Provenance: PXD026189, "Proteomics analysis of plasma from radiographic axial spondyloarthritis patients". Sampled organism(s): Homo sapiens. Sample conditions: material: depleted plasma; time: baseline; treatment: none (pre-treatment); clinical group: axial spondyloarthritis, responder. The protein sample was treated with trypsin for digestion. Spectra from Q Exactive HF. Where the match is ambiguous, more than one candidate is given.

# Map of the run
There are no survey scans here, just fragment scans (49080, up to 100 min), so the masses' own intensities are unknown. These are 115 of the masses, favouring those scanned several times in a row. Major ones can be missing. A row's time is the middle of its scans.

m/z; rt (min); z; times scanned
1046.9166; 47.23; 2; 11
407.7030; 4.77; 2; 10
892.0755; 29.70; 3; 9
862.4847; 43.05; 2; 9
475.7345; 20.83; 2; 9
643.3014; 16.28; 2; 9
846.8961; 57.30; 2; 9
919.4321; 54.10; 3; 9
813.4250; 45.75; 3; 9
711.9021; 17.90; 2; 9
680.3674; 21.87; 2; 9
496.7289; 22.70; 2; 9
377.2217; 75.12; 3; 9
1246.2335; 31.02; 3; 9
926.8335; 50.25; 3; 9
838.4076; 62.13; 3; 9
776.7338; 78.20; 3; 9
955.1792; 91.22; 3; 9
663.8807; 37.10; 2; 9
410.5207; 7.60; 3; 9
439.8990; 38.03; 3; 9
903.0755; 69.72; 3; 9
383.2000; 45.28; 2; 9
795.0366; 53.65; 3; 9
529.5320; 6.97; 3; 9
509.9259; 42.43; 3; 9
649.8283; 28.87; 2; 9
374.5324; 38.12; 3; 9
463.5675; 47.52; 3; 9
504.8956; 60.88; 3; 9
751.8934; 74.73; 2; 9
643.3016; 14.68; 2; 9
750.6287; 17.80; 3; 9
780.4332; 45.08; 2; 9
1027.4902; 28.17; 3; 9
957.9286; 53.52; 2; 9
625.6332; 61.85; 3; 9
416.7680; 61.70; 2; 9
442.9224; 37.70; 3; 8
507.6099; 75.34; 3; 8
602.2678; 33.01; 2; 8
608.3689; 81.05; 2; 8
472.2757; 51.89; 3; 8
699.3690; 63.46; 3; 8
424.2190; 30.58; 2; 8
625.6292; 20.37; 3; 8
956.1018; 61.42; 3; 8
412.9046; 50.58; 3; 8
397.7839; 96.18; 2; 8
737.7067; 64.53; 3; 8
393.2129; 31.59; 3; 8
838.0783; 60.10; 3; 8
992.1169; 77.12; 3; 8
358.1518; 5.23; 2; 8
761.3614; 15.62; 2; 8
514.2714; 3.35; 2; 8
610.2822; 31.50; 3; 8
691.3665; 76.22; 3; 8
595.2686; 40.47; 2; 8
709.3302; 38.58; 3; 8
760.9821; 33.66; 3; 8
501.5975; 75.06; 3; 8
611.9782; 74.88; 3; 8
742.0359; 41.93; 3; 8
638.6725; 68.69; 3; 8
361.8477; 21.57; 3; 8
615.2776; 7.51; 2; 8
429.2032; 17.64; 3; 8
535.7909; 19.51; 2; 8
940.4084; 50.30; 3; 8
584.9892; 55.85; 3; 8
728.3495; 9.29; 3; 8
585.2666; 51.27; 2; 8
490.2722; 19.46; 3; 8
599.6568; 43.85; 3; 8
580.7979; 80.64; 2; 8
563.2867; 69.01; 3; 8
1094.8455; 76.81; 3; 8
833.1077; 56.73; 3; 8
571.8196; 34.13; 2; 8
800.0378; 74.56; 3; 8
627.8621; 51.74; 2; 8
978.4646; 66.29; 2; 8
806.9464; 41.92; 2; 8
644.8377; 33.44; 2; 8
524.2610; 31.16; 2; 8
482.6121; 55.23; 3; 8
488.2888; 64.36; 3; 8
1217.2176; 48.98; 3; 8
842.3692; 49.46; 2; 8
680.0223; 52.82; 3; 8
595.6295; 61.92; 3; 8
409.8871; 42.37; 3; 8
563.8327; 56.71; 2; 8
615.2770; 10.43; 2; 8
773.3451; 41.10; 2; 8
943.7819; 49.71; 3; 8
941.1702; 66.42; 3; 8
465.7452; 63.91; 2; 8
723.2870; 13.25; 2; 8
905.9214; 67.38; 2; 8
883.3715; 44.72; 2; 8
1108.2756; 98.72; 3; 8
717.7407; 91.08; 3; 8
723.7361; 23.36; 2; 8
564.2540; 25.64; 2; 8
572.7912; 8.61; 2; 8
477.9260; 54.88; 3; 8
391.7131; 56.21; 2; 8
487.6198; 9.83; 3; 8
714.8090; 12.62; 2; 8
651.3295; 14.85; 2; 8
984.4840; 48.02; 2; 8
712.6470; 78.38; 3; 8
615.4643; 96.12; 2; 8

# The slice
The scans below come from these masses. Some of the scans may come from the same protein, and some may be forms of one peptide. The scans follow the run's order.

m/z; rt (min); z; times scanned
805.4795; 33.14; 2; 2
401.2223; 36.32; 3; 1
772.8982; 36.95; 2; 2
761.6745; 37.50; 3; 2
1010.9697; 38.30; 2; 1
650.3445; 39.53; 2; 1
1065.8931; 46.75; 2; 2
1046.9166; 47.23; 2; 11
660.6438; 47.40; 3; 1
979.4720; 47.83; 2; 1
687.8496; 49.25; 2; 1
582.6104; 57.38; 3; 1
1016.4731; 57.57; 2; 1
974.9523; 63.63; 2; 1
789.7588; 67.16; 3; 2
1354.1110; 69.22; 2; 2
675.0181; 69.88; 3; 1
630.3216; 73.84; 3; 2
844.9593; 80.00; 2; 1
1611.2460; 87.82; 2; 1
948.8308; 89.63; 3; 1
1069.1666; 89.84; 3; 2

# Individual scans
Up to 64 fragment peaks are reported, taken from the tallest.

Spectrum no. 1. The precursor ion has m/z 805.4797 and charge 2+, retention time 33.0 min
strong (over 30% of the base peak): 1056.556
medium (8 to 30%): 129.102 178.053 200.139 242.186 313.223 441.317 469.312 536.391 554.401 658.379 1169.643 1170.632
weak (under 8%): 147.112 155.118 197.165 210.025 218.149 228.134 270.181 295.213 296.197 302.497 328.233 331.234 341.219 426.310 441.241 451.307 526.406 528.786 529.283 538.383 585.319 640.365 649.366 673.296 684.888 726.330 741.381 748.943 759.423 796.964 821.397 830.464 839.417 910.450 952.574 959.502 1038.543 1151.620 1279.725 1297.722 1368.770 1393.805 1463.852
Candidates, best first: no reliable match

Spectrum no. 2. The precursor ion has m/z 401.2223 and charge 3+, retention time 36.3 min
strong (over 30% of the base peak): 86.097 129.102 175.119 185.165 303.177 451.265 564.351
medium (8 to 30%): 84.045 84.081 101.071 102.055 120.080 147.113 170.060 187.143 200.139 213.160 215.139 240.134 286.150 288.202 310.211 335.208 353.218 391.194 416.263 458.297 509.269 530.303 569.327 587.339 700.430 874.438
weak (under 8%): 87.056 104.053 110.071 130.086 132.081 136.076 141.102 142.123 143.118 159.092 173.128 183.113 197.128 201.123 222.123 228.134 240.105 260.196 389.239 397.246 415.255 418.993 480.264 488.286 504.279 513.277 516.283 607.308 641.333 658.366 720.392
Candidates, best first: {"LTISEQNIQR": "99%"}
From: Apolipoprotein B-100 (APOB, P04114)
Fragment assignments: 175.119 [y(1)], 303.177 [y(2)], 416.263 [y(3)], 530.303 [y(4)], 658.366 [y(5)], 874.438 [y(7)], 215.139 [b(2)], 415.255 [b(4)], 286.150 [y(2)-NH3], 513.277 [y(4)-NH3], 641.333 [y(5)-NH3], 197.128 [b(2)-H2O], 310.211 [b(3)-H2O], 397.246 [b(4)-H2O], 187.143 [a(2)], 84.045 [imm(E-H2O)], 86.097 [imm(L/I)], 87.056 [imm(N)], 101.071 [imm(Q)], 102.055 [imm(E)]

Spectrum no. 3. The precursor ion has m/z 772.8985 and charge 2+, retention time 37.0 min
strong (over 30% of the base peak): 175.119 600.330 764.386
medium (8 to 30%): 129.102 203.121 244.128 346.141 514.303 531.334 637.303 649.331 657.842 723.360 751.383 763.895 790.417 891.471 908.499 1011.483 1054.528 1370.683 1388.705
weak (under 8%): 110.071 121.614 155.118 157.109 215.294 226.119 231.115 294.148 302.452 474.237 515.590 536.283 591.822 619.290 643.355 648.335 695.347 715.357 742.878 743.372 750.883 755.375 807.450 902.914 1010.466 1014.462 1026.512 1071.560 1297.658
Candidates, best first: {"VMDKYTFELSRR": "99%"}
From: Vitamin D-binding protein (GC, P02774)
Fragment assignments: 175.119 [y(1)], 531.334 [y(4)], 807.450 [y(6)], 908.499 [y(7)], 1071.560 [y(8)], 536.283 [y(8) 2+], 600.330 [y(9) 2+], 657.842 [y(10) 2+], 723.360 [y(11) 2+], 231.115 [b(2)], 346.141 [b(3)], 474.237 [b(4)], 637.303 [b(5)], 1014.462 [b(8)], 1370.683 [b(11)], 157.109 [y(1)-H2O], 514.303 [y(4)-NH3], 643.355 [y(5)-NH3], 790.417 [y(6)-NH3], 891.471 [y(7)-NH3], 1054.528 [y(8)-NH3], 591.822 [y(9)-NH3 2+], 1297.658 [y(10)-NH3], 649.331 [y(10)-NH3 2+], 619.290 [b(5)-H2O], 203.121 [a(2)], 763.895 [precursor-H2O 2+], 764.386 [precursor-NH3 2+], 244.128 [int. DK]

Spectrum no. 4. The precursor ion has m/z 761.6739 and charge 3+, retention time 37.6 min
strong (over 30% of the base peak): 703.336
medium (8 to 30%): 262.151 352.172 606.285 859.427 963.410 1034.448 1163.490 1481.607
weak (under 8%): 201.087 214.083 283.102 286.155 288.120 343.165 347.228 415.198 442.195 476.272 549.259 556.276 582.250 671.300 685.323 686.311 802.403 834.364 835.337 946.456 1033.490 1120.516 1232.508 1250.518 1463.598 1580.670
Candidates, best first: {"KYTYN(deam)YEAESSSGVPGTADSR": "98%"}
From: Apolipoprotein B-100 (APOB, P04114)
Fragment assignments: 262.151 [y(2)], 549.259 [y(5)], 606.285 [y(6)], 703.336 [y(7)], 352.172 [y(7) 2+], 802.403 [y(8)], 859.427 [y(9)], 946.456 [y(10)], 1033.490 [y(11)], 1120.516 [y(12)], 556.276 [b(4)], 671.300 [b(5)], 834.364 [b(6)], 963.410 [b(7)], 1034.448 [b(8)], 1163.490 [b(9)], 582.250 [b(9) 2+], 1250.518 [b(10)], 1481.607 [b(13)], 1580.670 [b(14)], 685.323 [y(7)-H2O], 686.311 [y(7)-NH3], 343.165 [y(7)-H2O 2+], 1232.508 [b(10)-H2O], 1463.598 [b(13)-H2O], 201.087 [int. EA], 288.120 [int. AES], 442.195 [int. PGTAD]

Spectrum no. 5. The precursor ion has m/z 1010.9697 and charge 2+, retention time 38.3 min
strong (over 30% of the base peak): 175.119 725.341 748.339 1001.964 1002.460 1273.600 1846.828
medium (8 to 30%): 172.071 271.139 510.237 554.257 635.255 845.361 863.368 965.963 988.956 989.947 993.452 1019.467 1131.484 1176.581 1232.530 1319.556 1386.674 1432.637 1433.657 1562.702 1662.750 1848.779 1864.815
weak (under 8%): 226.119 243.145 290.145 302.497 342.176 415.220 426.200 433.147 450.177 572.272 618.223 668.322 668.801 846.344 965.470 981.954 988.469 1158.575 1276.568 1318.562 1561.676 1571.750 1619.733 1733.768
Candidates, best first: {"GNVATEISTERDLGQC(cam)DR": "99%"}
From: Apolipoprotein B-100 (APOB, P04114)
Fragment assignments: 175.119 [y(1)], 290.145 [y(2)], 450.177 [y(3)], 635.255 [y(5)], 748.339 [y(6)], 863.368 [y(7)], 1019.467 [y(8)], 668.801 [y(11) 2+], 725.341 [y(12) 2+], 172.071 [b(2)], 271.139 [b(3)], 342.176 [b(4)], 572.272 [b(6)], 1002.460 [b(10)], 1158.575 [b(11)], 1273.600 [b(12)], 1386.674 [b(13)], 1571.750 [b(15)], 1846.828 [b(17)], 433.147 [y(3)-NH3], 618.223 [y(5)-NH3], 845.361 [y(7)-H2O], 846.344 [y(7)-NH3], 1131.484 [y(9)-NH3], 1232.530 [y(10)-NH3], 1318.562 [y(11)-H2O], 1319.556 [y(11)-NH3], 1432.637 [y(12)-NH3], 1561.676 [y(13)-NH3], 1662.750 [y(14)-NH3], 1733.768 [y(15)-NH3], 426.200 [b(5)-NH3], 554.257 [b(6)-H2O], 668.322 [b(7)-NH3], 243.145 [a(3)], 1001.964 [precursor-H2O 2+], 415.220 [int. ATEI]

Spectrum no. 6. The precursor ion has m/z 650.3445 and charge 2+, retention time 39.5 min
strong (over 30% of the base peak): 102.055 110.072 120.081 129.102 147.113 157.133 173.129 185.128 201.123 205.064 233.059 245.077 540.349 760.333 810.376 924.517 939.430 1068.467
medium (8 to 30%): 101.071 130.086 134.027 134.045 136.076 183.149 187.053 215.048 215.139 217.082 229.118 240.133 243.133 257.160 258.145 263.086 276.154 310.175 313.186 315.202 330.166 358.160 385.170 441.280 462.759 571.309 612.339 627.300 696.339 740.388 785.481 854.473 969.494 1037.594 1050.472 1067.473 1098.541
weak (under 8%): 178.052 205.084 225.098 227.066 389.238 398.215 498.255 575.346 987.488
Candidates, best first: {"LAQKVPTADLED": "99%"}
From: Vitamin D-binding protein (GC, P02774)
Fragment assignments: 134.045 [y(1)], 263.086 [y(2)], 760.333 [y(7)], 987.488 [y(9)], 185.128 [b(2)], 313.186 [b(3)], 441.280 [b(4)], 540.349 [b(5)], 924.517 [b(9)], 462.759 [b(9) 2+], 1037.594 [b(10)], 245.077 [y(2)-H2O], 358.160 [y(3)-H2O], 969.494 [y(9)-H2O], 157.133 [a(2)], 385.170 [int. PTAD], 498.255 [int. PTADL], 627.300 [int. PTADLE], 101.071 [imm(Q)], 102.055 [imm(E)]

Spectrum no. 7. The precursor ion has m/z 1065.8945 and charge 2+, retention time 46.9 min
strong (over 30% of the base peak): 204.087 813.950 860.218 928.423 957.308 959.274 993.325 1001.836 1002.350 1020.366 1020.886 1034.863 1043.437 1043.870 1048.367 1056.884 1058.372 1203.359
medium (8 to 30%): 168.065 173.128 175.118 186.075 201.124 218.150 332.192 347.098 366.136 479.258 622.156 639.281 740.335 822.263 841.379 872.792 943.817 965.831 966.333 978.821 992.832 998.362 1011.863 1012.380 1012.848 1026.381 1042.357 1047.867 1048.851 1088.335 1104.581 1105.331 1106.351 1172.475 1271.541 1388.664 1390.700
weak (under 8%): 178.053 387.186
Candidates, best first: {"SLGEC(cam)C(cam)DVEDSTTC(cam)FNAK plus a potassium ion in place of a proton (+37.956 Da), site not determined": "90%"}
From: Vitamin D-binding protein (GC, P02774)
Fragment assignments: 218.150 [y(2)], 332.192 [y(3)], 479.258 [y(4)], 639.281 [y(5)], 740.335 [y(6)], 841.379 [y(7)], 928.423 [y(8)], 1043.437 [y(9)], 1172.475 [y(10)], 1271.541 [y(11)], 872.792 [y(14) 2+], 965.831 [y(16) 2+], 201.124 [b(2)], 387.186 [b(4)], 860.218 [b(7)], 959.274 [b(8)], 1088.335 [b(9)], 1203.359 [b(10)], 957.308 [y(16)-NH3 2+], 173.128 [a(2)], 1056.884 [precursor-H2O 2+], 347.098 [int. GEC(cam)], 966.333 [y(16) 2+ 13C]

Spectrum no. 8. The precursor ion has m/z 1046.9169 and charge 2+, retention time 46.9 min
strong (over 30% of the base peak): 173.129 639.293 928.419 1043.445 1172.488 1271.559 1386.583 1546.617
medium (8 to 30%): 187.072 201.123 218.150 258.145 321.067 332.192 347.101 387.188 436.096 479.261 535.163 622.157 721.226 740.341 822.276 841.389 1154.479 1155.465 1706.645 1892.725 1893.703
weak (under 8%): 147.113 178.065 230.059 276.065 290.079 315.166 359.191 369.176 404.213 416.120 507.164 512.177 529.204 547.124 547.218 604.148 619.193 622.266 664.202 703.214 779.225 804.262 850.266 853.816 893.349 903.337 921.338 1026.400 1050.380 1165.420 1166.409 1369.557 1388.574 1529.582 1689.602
Against scan 7, this peptide measures about 37.96 Da lighter. Shared peaks include that scan's y(4), y(5), y(6), y(7), y(8), y(9), y(10) and y(11). Shifted by that mass: that scan's b(7) to 822.276, b(8) to 921.338, b(9) to 1050.380, b(10) to 1165.420.
Candidates, best first: {"SLGEC(cam)C(cam)DVEDSTTC(cam)FNAK": "99%"}
From: Vitamin D-binding protein (GC, P02774)
Fragment assignments: 147.113 [y(1)], 218.150 [y(2)], 332.192 [y(3)], 479.261 [y(4)], 639.293 [y(5)], 740.341 [y(6)], 841.389 [y(7)], 928.419 [y(8)], 1043.445 [y(9)], 1172.488 [y(10)], 1271.559 [y(11)], 1386.583 [y(12)], 1546.617 [y(13)], 1706.645 [y(14)], 1892.725 [y(16)], 201.123 [b(2)], 258.145 [b(3)], 387.188 [b(4)], 547.218 [b(5)], 822.276 [b(7)], 921.338 [b(8)], 1050.380 [b(9)], 1165.420 [b(10)], 315.166 [y(3)-NH3], 622.266 [y(5)-NH3], 1154.479 [y(10)-H2O], 1155.465 [y(10)-NH3], 1369.557 [y(12)-NH3], 1529.582 [y(13)-NH3], 369.176 [b(4)-H2O], 529.204 [b(5)-H2O], 804.262 [b(7)-H2O], 903.337 [b(8)-H2O], 173.129 [a(2)], 359.191 [a(4)], 893.349 [a(8)], 187.072 [int. GE], 276.065 [int. C(cam)D], 290.079 [int. EC(cam)], 321.067 [int. C(cam)C(cam)], 347.101 [int. GEC(cam)], 436.096 [int. C(cam)C(cam)D], 535.163 [int. C(cam)C(cam)DV]

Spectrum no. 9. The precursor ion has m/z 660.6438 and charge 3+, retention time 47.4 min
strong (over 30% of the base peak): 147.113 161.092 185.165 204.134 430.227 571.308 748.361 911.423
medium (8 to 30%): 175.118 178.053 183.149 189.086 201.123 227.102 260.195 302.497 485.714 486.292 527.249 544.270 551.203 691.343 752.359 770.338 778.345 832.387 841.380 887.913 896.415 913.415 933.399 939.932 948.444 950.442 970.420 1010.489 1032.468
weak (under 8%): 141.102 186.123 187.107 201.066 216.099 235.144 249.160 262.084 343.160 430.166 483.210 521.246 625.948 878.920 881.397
Candidates, best first: {"TSQC(cam)TLKEVYGFNPEGK and a sodium ion in place of a proton (+21.982 Da), position not fixed by the fragments": "90%"}
From: Apolipoprotein B-100 (APOB, P04114)
Fragment assignments: 147.113 [y(1)], 204.134 [y(2)], 430.227 [y(4)], 544.270 [y(5)], 691.343 [y(6)], 748.361 [y(7)], 911.423 [y(8)], 1010.489 [y(9)], 832.387 [y(14) 2+], 896.415 [y(15) 2+], 939.932 [y(16) 2+], 189.086 [b(2)], 970.420 [b(8)], 485.714 [b(8) 2+], 186.123 [y(2)-H2O], 187.107 [y(2)-NH3], 527.249 [y(5)-NH3], 887.913 [y(15)-NH3 2+], 161.092 [a(2)], 216.099 [int. SQ], 227.102 [int. PE], 262.084 [int. C(cam)T]

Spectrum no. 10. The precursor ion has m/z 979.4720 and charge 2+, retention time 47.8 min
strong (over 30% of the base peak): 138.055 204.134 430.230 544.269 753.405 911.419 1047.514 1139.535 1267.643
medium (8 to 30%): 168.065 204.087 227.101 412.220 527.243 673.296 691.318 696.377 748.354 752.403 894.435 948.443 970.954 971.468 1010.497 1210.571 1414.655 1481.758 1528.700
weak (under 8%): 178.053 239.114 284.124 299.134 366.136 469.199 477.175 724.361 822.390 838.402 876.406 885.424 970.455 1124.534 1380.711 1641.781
Against scan 9, the neutral mass is about 21.98 Da lighter. Shared peaks include that scan's y(2), y(4), y(5), y(7), y(8) and y(9). Shifted by that mass, divided by the ion's charge: scan 9's b(8) to 948.443, y(15) 2+ to 885.424.
Candidates, best first: {"TSQC(cam)TLKEVYGFNPEGK": "99%"}
From: Apolipoprotein B-100 (APOB, P04114)
Fragment assignments: 204.134 [y(2)], 430.230 [y(4)], 544.269 [y(5)], 748.354 [y(7)], 911.419 [y(8)], 1010.497 [y(9)], 1139.535 [y(10)], 1267.643 [y(11)], 1380.711 [y(12)], 1481.758 [y(13)], 1641.781 [y(14)], 885.424 [y(15) 2+], 477.175 [b(4)], 691.318 [b(6)], 948.443 [b(8)], 1047.514 [b(9)], 1210.571 [b(10)], 1414.655 [b(12)], 1528.700 [b(13)], 412.220 [y(4)-H2O], 527.243 [y(5)-NH3], 299.134 [b(3)-H2O], 673.296 [b(6)-H2O], 970.455 [precursor-H2O 2+], 970.954 [precursor-NH3 2+], 227.101 [int. PE], 284.124 [int. PEG]

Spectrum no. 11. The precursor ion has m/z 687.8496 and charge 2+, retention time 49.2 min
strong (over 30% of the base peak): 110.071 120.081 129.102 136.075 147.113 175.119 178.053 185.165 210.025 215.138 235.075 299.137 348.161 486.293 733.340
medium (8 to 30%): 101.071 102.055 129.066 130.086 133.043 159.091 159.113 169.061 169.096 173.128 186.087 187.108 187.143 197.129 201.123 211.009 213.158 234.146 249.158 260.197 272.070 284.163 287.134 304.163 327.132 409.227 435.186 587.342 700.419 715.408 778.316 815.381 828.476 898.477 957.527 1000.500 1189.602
Candidates, best first: {"GQTMEQLTPELK": "99%"}
From: Apolipoprotein B-100 (APOB, P04114)
Fragment assignments: 147.113 [y(1)], 260.197 [y(2)], 486.293 [y(4)], 587.342 [y(5)], 700.419 [y(6)], 828.476 [y(7)], 957.527 [y(8)], 1189.602 [y(10)], 186.087 [b(2)], 287.134 [b(3)], 129.102 [y(1)-H2O], 130.086 [y(1)-NH3], 169.061 [b(2)-NH3], 101.071 [imm(Q)], 102.055 [imm(E)]

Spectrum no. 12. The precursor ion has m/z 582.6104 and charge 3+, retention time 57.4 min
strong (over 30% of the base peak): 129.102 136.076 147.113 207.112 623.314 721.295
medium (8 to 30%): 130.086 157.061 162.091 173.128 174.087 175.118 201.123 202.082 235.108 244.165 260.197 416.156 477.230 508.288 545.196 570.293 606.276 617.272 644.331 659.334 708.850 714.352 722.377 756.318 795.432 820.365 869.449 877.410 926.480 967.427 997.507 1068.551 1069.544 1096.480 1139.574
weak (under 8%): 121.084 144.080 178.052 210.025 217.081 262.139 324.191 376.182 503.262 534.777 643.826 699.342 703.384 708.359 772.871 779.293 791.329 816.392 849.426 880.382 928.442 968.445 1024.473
Candidates, best first: {"NSEEFAAAMSRYELK": "99%"}
From: Apolipoprotein B-100 (APOB, P04114)
Fragment assignments: 147.113 [y(1)], 260.197 [y(2)], 795.432 [y(6)], 926.480 [y(7)], 997.507 [y(8)], 1068.551 [y(9)], 534.777 [y(9) 2+], 1139.574 [y(10)], 570.293 [y(10) 2+], 643.826 [y(11) 2+], 708.359 [y(12) 2+], 772.871 [y(13) 2+], 816.392 [y(14) 2+], 202.082 [b(2)], 129.102 [y(1)-H2O], 130.086 [y(1)-NH3], 699.342 [y(12)-H2O 2+], 174.087 [a(2)], 136.076 [imm(Y)]

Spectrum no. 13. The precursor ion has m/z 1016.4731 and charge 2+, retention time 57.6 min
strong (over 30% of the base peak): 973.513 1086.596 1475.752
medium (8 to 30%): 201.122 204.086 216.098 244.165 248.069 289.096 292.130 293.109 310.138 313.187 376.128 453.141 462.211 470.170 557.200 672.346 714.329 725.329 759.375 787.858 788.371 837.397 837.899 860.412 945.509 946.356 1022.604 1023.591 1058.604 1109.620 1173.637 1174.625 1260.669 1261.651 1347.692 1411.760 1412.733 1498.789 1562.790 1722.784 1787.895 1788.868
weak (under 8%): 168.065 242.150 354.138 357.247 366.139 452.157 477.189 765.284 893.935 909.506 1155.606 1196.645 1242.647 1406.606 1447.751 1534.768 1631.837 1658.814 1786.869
Candidates, best first: {"GM(ox)TRPLSTLISSSQSC(cam)QY": "98%"}
From: Apolipoprotein B-100 (APOB, P04114)
Fragment assignments: 310.138 [y(2)], 470.170 [y(3)], 557.200 [y(4)], 946.356 [y(8)], 462.211 [b(4)], 672.346 [b(6)], 759.375 [b(7)], 973.513 [b(9)], 1086.596 [b(10)], 1173.637 [b(11)], 1260.669 [b(12)], 1347.692 [b(13)], 1475.752 [b(14)], 1562.790 [b(15)], 1722.784 [b(16)], 292.130 [y(2)-H2O], 293.109 [y(2)-NH3], 452.157 [y(3)-H2O], 453.141 [y(3)-NH3], 1022.604 [b(10)-CH4SO], 1155.606 [b(11)-H2O], 1242.647 [b(12)-H2O], 1411.760 [b(14)-CH4SO], 1498.789 [b(15)-CH4SO], 1658.814 [b(16)-CH4SO], 1786.869 [b(17)-CH4SO], 1058.604 [a(10)], 1447.751 [a(14)], 201.122 [int. LS], 216.098 [int. SQ], 248.069 [int. SC(cam)], 289.096 [int. C(cam)Q], 376.128 [int. QSC(cam)]

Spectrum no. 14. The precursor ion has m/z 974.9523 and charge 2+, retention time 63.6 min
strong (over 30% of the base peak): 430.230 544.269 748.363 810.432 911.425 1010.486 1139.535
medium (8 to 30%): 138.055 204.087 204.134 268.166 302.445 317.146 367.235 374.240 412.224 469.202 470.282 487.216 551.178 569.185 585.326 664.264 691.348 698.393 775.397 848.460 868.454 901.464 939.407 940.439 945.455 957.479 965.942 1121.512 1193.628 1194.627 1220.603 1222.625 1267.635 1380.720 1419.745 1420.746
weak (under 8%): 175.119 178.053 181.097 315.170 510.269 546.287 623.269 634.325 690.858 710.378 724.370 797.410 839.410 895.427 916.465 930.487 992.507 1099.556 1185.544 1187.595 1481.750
Relative to scan 10, the neutral mass is about 9.04 Da lighter. Shared peaks include scan 10's y(5), y(7), y(8), y(9), y(10), y(11), y(12) and y(13). Shifted by that mass: that scan's b(8) to 939.407.
Candidates, best first: {"TSQC(triox)TLKEVYGFNPEGK": "90%"}
From: Apolipoprotein B-100 (APOB, P04114)
Fragment assignments: 204.134 [y(2)], 430.230 [y(4)], 544.269 [y(5)], 691.348 [y(6)], 748.363 [y(7)], 911.425 [y(8)], 1010.486 [y(9)], 1139.535 [y(10)], 1267.635 [y(11)], 634.325 [y(11) 2+], 1380.720 [y(12)], 690.858 [y(12) 2+], 1481.750 [y(13)], 317.146 [b(3)], 569.185 [b(5)], 939.407 [b(8)], 315.170 [y(3)-H2O], 412.224 [y(4)-H2O], 1121.512 [y(10)-H2O], 551.178 [b(5)-H2O], 664.264 [b(6)-H2O], 965.942 [precursor-H2O 2+]

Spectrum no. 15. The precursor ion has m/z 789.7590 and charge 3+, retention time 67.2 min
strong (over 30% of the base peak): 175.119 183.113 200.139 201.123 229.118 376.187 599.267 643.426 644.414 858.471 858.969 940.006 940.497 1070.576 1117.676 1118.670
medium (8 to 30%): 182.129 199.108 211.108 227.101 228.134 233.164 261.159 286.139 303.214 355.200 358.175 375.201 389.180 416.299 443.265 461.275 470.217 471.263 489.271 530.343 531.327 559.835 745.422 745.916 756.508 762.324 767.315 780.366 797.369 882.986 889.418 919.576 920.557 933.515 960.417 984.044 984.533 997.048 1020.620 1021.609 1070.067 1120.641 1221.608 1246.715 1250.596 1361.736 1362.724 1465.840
Candidates, best first: {"Q(deam)VFLYPEKDEPTYILNIKR": "95%"}
From: Apolipoprotein B-100 (APOB, P04114)
Fragment assignments: 175.119 [y(1)], 303.214 [y(2)], 416.299 [y(3)], 530.343 [y(4)], 643.426 [y(5)], 756.508 [y(6)], 919.576 [y(7)], 1020.620 [y(8)], 1117.676 [y(9)], 1246.715 [y(10)], 1361.736 [y(11)], 745.422 [y(12) 2+], 858.471 [y(14) 2+], 940.006 [y(15) 2+], 229.118 [b(2)], 376.187 [b(3)], 489.271 [b(4)], 1250.596 [b(10)], 200.139 [y(3)-NH3 2+], 211.108 [b(2)-H2O], 358.175 [b(3)-H2O], 471.263 [b(4)-H2O], 201.123 [a(2)], 461.275 [a(4)], 199.108 [int. PT], 227.101 [int. PE], 228.134 [int. LN], 233.164 [int. FL-CO], 261.159 [int. FL], 355.200 [int. PEK], 599.267 [int. PEKDE], 858.969 [y(14) 2+ 13C]

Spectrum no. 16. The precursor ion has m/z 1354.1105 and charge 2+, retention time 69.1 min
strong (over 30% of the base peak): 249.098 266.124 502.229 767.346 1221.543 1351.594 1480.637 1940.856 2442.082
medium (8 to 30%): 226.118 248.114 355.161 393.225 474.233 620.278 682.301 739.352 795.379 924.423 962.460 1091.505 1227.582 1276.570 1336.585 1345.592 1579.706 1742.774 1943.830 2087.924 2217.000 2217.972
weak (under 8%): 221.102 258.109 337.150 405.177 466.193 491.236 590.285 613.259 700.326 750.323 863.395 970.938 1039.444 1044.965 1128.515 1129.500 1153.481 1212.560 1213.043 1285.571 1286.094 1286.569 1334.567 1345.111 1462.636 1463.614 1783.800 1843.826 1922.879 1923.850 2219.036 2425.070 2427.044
Candidates, best first: {"HQPQEFPTYVEPTNDEIC(cam)EAFR": "99%"}
From: Vitamin D-binding protein (GC, P02774)
Fragment assignments: 393.225 [y(3)], 682.301 [y(5)], 795.379 [y(6)], 924.423 [y(7)], 1039.444 [y(8)], 1153.481 [y(9)], 1351.594 [y(11)], 1480.637 [y(12)], 1579.706 [y(13)], 1742.774 [y(14)], 1843.826 [y(15)], 1940.856 [y(16)], 970.938 [y(16) 2+], 2087.924 [y(17)], 2217.000 [y(18)], 2442.082 [y(20)], 1221.543 [y(20) 2+], 1285.571 [y(21) 2+], 266.124 [b(2)], 491.236 [b(4)], 620.278 [b(5)], 767.346 [b(6)], 1128.515 [b(9)], 1227.582 [b(10)], 1783.800 [b(15)], 1334.567 [y(11)-NH3], 1462.636 [y(12)-H2O], 1463.614 [y(12)-NH3], 1922.879 [y(16)-H2O], 1923.850 [y(16)-NH3], 2425.070 [y(20)-NH3], 1212.560 [y(20)-H2O 2+], 1213.043 [y(20)-NH3 2+], 1276.570 [y(21)-H2O 2+], 248.114 [b(2)-H2O], 249.098 [b(2)-NH3], 750.323 [b(6)-NH3], 739.352 [a(6)], 1345.111 [precursor-H2O 2+], 1345.592 [precursor-NH3 2+], 226.118 [int. QP], 258.109 [int. QE], 337.150 [int. PQE-H2O], 355.161 [int. PQE], 405.177 [int. QEF], 502.229 [int. PQEF], 590.285 [int. PTYVE], 700.326 [int. PQEFPT]

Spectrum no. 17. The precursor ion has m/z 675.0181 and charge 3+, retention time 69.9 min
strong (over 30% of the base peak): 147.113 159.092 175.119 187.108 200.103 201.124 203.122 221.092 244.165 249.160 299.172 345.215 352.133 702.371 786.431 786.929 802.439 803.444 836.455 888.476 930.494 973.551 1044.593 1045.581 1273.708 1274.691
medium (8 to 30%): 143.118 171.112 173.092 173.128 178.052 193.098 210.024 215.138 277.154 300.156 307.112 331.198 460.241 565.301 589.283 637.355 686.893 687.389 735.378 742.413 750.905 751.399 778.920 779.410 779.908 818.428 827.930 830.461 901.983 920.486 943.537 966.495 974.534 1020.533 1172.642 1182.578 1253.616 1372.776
Candidates, best first: {"YGMVAQ(deam)VTQTLKLEDTPK": "95%"}
From: Apolipoprotein B-100 (APOB, P04114)
Fragment assignments: 147.113 [y(1)], 244.165 [y(2)], 345.215 [y(3)], 460.241 [y(4)], 589.283 [y(5)], 702.371 [y(6)], 830.461 [y(7)], 943.537 [y(8)], 1044.593 [y(9)], 1172.642 [y(10)], 1273.708 [y(11)], 637.355 [y(11) 2+], 1372.776 [y(12)], 686.893 [y(12) 2+], 751.399 [y(13) 2+], 786.929 [y(14) 2+], 836.455 [y(15) 2+], 901.983 [y(16) 2+], 930.494 [y(17) 2+], 221.092 [b(2)], 352.133 [b(3)], 742.413 [y(13)-H2O 2+], 193.098 [a(2)], 143.118 [int. VA-CO], 171.112 [int. VA], 173.128 [int. VT-CO], 201.124 [int. VT], 215.138 [int. TL], 300.156 [int. VAQ(deam)], 687.389 [y(12) 2+ 13C]

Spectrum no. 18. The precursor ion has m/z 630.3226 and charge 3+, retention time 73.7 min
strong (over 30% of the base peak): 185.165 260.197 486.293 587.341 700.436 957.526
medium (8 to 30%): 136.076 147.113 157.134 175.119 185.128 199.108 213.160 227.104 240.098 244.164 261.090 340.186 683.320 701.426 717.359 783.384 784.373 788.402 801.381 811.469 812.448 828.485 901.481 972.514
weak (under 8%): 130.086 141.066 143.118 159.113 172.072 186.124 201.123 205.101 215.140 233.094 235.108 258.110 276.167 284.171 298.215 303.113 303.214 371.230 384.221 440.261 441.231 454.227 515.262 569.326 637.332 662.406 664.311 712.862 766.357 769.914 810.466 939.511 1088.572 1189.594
Against scan 11, the neutral mass is about 514.26 Da heavier. Shared peaks include scan 11's y(1), y(2), y(4), y(5), y(7) and y(8).
Candidates, best first: {"VIGNMGQTMEQLTPELK": "99%"}
From: Apolipoprotein B-100 (APOB, P04114)
Fragment assignments: 147.113 [y(1)], 260.197 [y(2)], 486.293 [y(4)], 587.341 [y(5)], 828.485 [y(7)], 957.526 [y(8)], 1088.572 [y(9)], 213.160 [b(2)], 384.221 [b(4)], 515.262 [b(5)], 130.086 [y(1)-NH3], 371.230 [y(3)-H2O], 569.326 [y(5)-H2O], 810.466 [y(7)-H2O], 939.511 [y(8)-H2O], 683.320 [b(7)-NH3], 783.384 [b(8)-H2O], 784.373 [b(8)-NH3], 185.165 [a(2)], 172.072 [int. GN], 199.108 [int. TP], 205.101 [int. TM-CO], 215.140 [int. LT], 227.104 [int. PE], 233.094 [int. TM], 240.098 [int. EQ-H2O], 258.110 [int. EQ], 261.090 [int. ME], 303.113 [int. GNM], 340.186 [int. PEL], 441.231 [int. LTPE]

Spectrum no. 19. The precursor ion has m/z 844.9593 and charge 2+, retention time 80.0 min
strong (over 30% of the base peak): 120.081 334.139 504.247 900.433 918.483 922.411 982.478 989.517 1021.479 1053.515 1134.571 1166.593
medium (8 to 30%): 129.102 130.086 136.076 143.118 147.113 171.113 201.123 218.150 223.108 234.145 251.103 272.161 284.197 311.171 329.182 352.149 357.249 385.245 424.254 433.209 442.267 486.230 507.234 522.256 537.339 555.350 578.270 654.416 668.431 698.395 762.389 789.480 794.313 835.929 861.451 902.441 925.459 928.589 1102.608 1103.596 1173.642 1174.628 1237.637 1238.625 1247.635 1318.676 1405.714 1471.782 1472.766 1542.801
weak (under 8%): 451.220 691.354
Candidates, best first: {"GIISALLVPPETEEAK plus a sodium ion in place of a proton (+21.982 Da), site not determined": "90%"}
From: Apolipoprotein B-100 (APOB, P04114)
Fragment assignments: 147.113 [y(1)], 218.150 [y(2)], 922.411 [y(8)], 1021.479 [y(9)], 1134.571 [y(10)], 1247.635 [y(11)], 1318.676 [y(12)], 1405.714 [y(13)], 171.113 [b(2)], 284.197 [b(3)], 442.267 [b(5)], 555.350 [b(6)], 668.431 [b(7)], 1471.782 [b(14)], 1542.801 [b(15)], 129.102 [y(1)-H2O], 130.086 [y(1)-NH3], 201.123 [y(2)-NH3], 329.182 [y(3)-H2O], 424.254 [b(5)-H2O], 537.339 [b(6)-H2O], 143.118 [a(2)], 272.161 [int. ISA], 385.245 [int. IISA]

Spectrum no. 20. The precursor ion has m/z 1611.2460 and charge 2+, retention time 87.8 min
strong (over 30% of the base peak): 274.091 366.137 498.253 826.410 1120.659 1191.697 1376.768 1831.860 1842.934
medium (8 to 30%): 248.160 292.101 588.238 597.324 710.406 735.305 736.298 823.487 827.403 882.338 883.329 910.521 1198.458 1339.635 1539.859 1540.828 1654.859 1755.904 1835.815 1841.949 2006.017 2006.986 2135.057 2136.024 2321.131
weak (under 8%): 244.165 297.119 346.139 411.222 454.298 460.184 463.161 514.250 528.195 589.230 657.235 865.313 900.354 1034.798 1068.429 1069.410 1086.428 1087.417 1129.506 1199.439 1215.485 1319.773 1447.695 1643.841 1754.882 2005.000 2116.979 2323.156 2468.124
Candidates, best first: {"EYANQFM(ox)WEYSTN(deam)YGQAPLSLLVSYTK selected as M+1": "90%"}
From: Vitamin D-binding protein (GC, P02774)
Fragment assignments: 248.160 [y(2)], 411.222 [y(3)], 498.253 [y(4)], 597.324 [y(5)], 710.406 [y(6)], 823.487 [y(7)], 910.521 [y(8)], 1120.659 [y(10)], 1191.697 [y(11)], 1319.773 [y(12)], 1376.768 [y(13)], 1539.859 [y(14)], 1654.859 [y(15)], 1755.904 [y(16)], 1842.934 [y(17)], 2006.017 [y(18)], 2135.057 [y(19)], 2321.131 [y(20)], 2468.124 [y(21)], 900.354 [b(7)], 1086.428 [b(8)], 1215.485 [b(9)], 346.139 [b(3)-H2O], 460.184 [b(4)-H2O], 588.238 [b(5)-H2O], 589.230 [b(5)-NH3], 735.305 [b(6)-H2O], 736.298 [b(6)-NH3], 882.338 [b(7)-H2O], 883.329 [b(7)-NH3], 1068.429 [b(8)-H2O], 1069.410 [b(8)-NH3], 1198.458 [b(9)-NH3], 463.161 [int. M(ox)WE]

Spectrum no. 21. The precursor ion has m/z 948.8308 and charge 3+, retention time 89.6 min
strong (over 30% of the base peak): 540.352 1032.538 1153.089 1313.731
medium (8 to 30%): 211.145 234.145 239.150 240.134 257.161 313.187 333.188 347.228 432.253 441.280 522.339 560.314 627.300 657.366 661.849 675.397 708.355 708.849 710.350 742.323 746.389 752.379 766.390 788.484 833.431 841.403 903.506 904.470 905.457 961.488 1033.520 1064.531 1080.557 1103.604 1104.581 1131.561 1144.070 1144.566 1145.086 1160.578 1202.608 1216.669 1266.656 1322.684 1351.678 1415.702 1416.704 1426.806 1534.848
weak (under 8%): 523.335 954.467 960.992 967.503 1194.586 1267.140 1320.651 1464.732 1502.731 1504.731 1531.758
Relative to scan 6, the neutral mass is about 1544.80 Da heavier. The peaks in common include scan 6's b(3), b(4) and b(5).
Candidates, best first: {"LAQKVPTADLEDVLPLAEDITNILSK and a calcium ion in place of two protons (+37.947 Da), position not fixed by the fragments": "90%"}
From: Vitamin D-binding protein (GC, P02774)
Fragment assignments: 234.145 [y(2)], 347.228 [y(3)], 675.397 [y(6)], 788.484 [y(7)], 903.506 [y(8)], 1032.538 [y(9)], 1103.604 [y(10)], 1216.669 [y(11)], 1313.731 [y(12)], 657.366 [y(12) 2+], 1426.806 [y(13)], 904.470 [y(16) 2+], 960.992 [y(17) 2+], 1153.089 [y(21) 2+], 1202.608 [y(22) 2+], 1266.656 [y(23) 2+], 313.187 [b(3)], 441.280 [b(4)], 540.352 [b(5)], 1531.758 [b(14)], 766.390 [b(14) 2+], 1144.070 [y(21)-H2O 2+], 1144.566 [y(21)-NH3 2+], 522.339 [b(5)-H2O], 211.145 [int. LP], 257.161 [int. QK], 961.488 [y(17) 2+ 13C]

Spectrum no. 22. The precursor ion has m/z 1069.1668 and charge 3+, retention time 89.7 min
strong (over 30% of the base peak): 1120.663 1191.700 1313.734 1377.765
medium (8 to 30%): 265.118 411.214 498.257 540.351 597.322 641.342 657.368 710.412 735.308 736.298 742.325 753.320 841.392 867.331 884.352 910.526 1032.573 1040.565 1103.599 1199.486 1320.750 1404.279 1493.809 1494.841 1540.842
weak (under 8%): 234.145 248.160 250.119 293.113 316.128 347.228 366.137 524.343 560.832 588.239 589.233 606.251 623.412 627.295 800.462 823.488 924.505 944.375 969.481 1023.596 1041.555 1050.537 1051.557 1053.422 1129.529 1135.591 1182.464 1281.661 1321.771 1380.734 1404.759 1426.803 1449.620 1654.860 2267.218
Candidates, best first: {"EYANQFMWEYSTNYGQ(deam)APLSLLVSYTK selected as M+1": "85%"}
From: Vitamin D-binding protein (GC, P02774)
Fragment assignments: 248.160 [y(2)], 498.257 [y(4)], 597.322 [y(5)], 710.412 [y(6)], 823.488 [y(7)], 910.526 [y(8)], 1023.596 [y(9)], 1120.663 [y(10)], 560.832 [y(10) 2+], 1191.700 [y(11)], 1320.750 [y(12)], 1377.765 [y(13)], 1540.842 [y(14)], 1654.860 [y(15)], 293.113 [b(2)], 606.251 [b(5)], 753.320 [b(6)], 884.352 [b(7)], 1199.486 [b(9)], 588.239 [b(5)-H2O], 589.233 [b(5)-NH3], 735.308 [b(6)-H2O], 736.298 [b(6)-NH3], 867.331 [b(7)-NH3], 1053.422 [b(8)-NH3], 1182.464 [b(9)-NH3], 265.118 [a(2)], 316.128 [int. WE], 524.343 [int. PLSLL], 623.412 [int. PLSLLV]

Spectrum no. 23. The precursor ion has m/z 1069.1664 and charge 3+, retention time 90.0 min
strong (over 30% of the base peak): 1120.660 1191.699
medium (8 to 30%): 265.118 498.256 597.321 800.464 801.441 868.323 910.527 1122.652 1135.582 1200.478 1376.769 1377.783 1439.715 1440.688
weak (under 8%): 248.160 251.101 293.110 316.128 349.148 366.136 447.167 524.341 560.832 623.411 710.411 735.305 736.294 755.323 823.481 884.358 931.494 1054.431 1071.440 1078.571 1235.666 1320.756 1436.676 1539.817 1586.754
Candidates, best first: {"EYAN(deam)QFMWEYSTNYGQAPLSLLVSYTK selected as M+1": "70%", "EYANQFMWEYSTNYGQ(deam)APLSLLVSYTK selected as M+1": "10%"}
From: Vitamin D-binding protein (GC, P02774), if the peptide is right
Fragment assignments, assuming the first: 248.160 [y(2)], 498.256 [y(4)], 597.321 [y(5)], 710.411 [y(6)], 823.481 [y(7)], 910.527 [y(8)], 1120.660 [y(10)], 560.832 [y(10) 2+], 1191.699 [y(11)], 1376.769 [y(13)], 1539.817 [y(14)], 293.110 [b(2)], 1071.440 [b(8)], 1200.478 [b(9)], 736.294 [b(6)-H2O], 868.323 [b(7)-NH3], 265.118 [a(2)], 251.101 [int. YS], 316.128 [int. WE], 349.148 [int. YGQ], 447.167 [int. MWE], 524.341 [int. PLSLL], 623.411 [int. PLSLLV], 1377.783 [y(13) 13C]

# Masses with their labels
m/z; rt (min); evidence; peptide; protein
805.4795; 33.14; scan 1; unlabelled; -
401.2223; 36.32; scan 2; LTISEQNIQR; APOB
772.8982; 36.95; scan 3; VMDKYTFELSRR; GC
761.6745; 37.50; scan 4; KYTYN(deam)YEAESSSGVPGTADSR; APOB
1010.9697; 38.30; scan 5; GNVATEISTERDLGQC(cam)DR; APOB
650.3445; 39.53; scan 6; LAQKVPTADLED; GC
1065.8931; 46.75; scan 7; SLGEC(cam)C(cam)DVEDSTTC(cam)FNAK plus a potassium ion in place of a proton (+37.956 Da), site not determined; GC
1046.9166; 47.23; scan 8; SLGEC(cam)C(cam)DVEDSTTC(cam)FNAK; GC
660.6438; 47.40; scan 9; TSQC(cam)TLKEVYGFNPEGK, carrying a sodium ion in place of a proton (+21.982 Da) at an undetermined site; APOB
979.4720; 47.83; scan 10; TSQC(cam)TLKEVYGFNPEGK; APOB
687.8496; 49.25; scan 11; GQTMEQLTPELK; APOB
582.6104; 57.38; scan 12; NSEEFAAAMSRYELK; APOB
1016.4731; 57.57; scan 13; GM(ox)TRPLSTLISSSQSC(cam)QY; APOB
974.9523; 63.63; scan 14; TSQC(triox)TLKEVYGFNPEGK; APOB
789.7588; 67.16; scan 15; Q(deam)VFLYPEKDEPTYILNIKR; APOB
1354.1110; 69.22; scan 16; HQPQEFPTYVEPTNDEIC(cam)EAFR; GC
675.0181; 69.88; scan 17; YGMVAQ(deam)VTQTLKLEDTPK; APOB
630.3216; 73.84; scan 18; VIGNMGQTMEQLTPELK; APOB
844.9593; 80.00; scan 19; GIISALLVPPETEEAK and a sodium ion in place of a proton (+21.982 Da), position not fixed by the fragments; APOB
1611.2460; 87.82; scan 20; EYANQFM(ox)WEYSTN(deam)YGQAPLSLLVSYTK selected as M+1; GC
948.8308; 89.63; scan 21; LAQKVPTADLEDVLPLAEDITNILSK with a calcium ion in place of two protons (+37.947 Da) (unlocalised); GC
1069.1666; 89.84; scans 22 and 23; EYANQFMWEYSTNYGQ(deam)APLSLLVSYTK selected as M+1; GC

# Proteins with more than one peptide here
- Scans 2, 4, 5, 9, 10, 11, 12, 13, 14, 15, 17, 18 and 19: 11 peptides of Apolipoprotein B-100 (APOB, P04114). These scans cover residues 51-71, 94-110, 118-132, 140-174, 197-214, 230-247, 276-293, 335-344 and 491-507 of its 4563 residues.
- Scans 3, 6, 7, 8, 16, 20, 21 and 22: 6 peptides of Vitamin D-binding protein (GC, P02774). These scans cover residues 128-149, 154-180, 239-264, 342-353 and 371-388 of its 474 residues. Scan 23 may belong here too.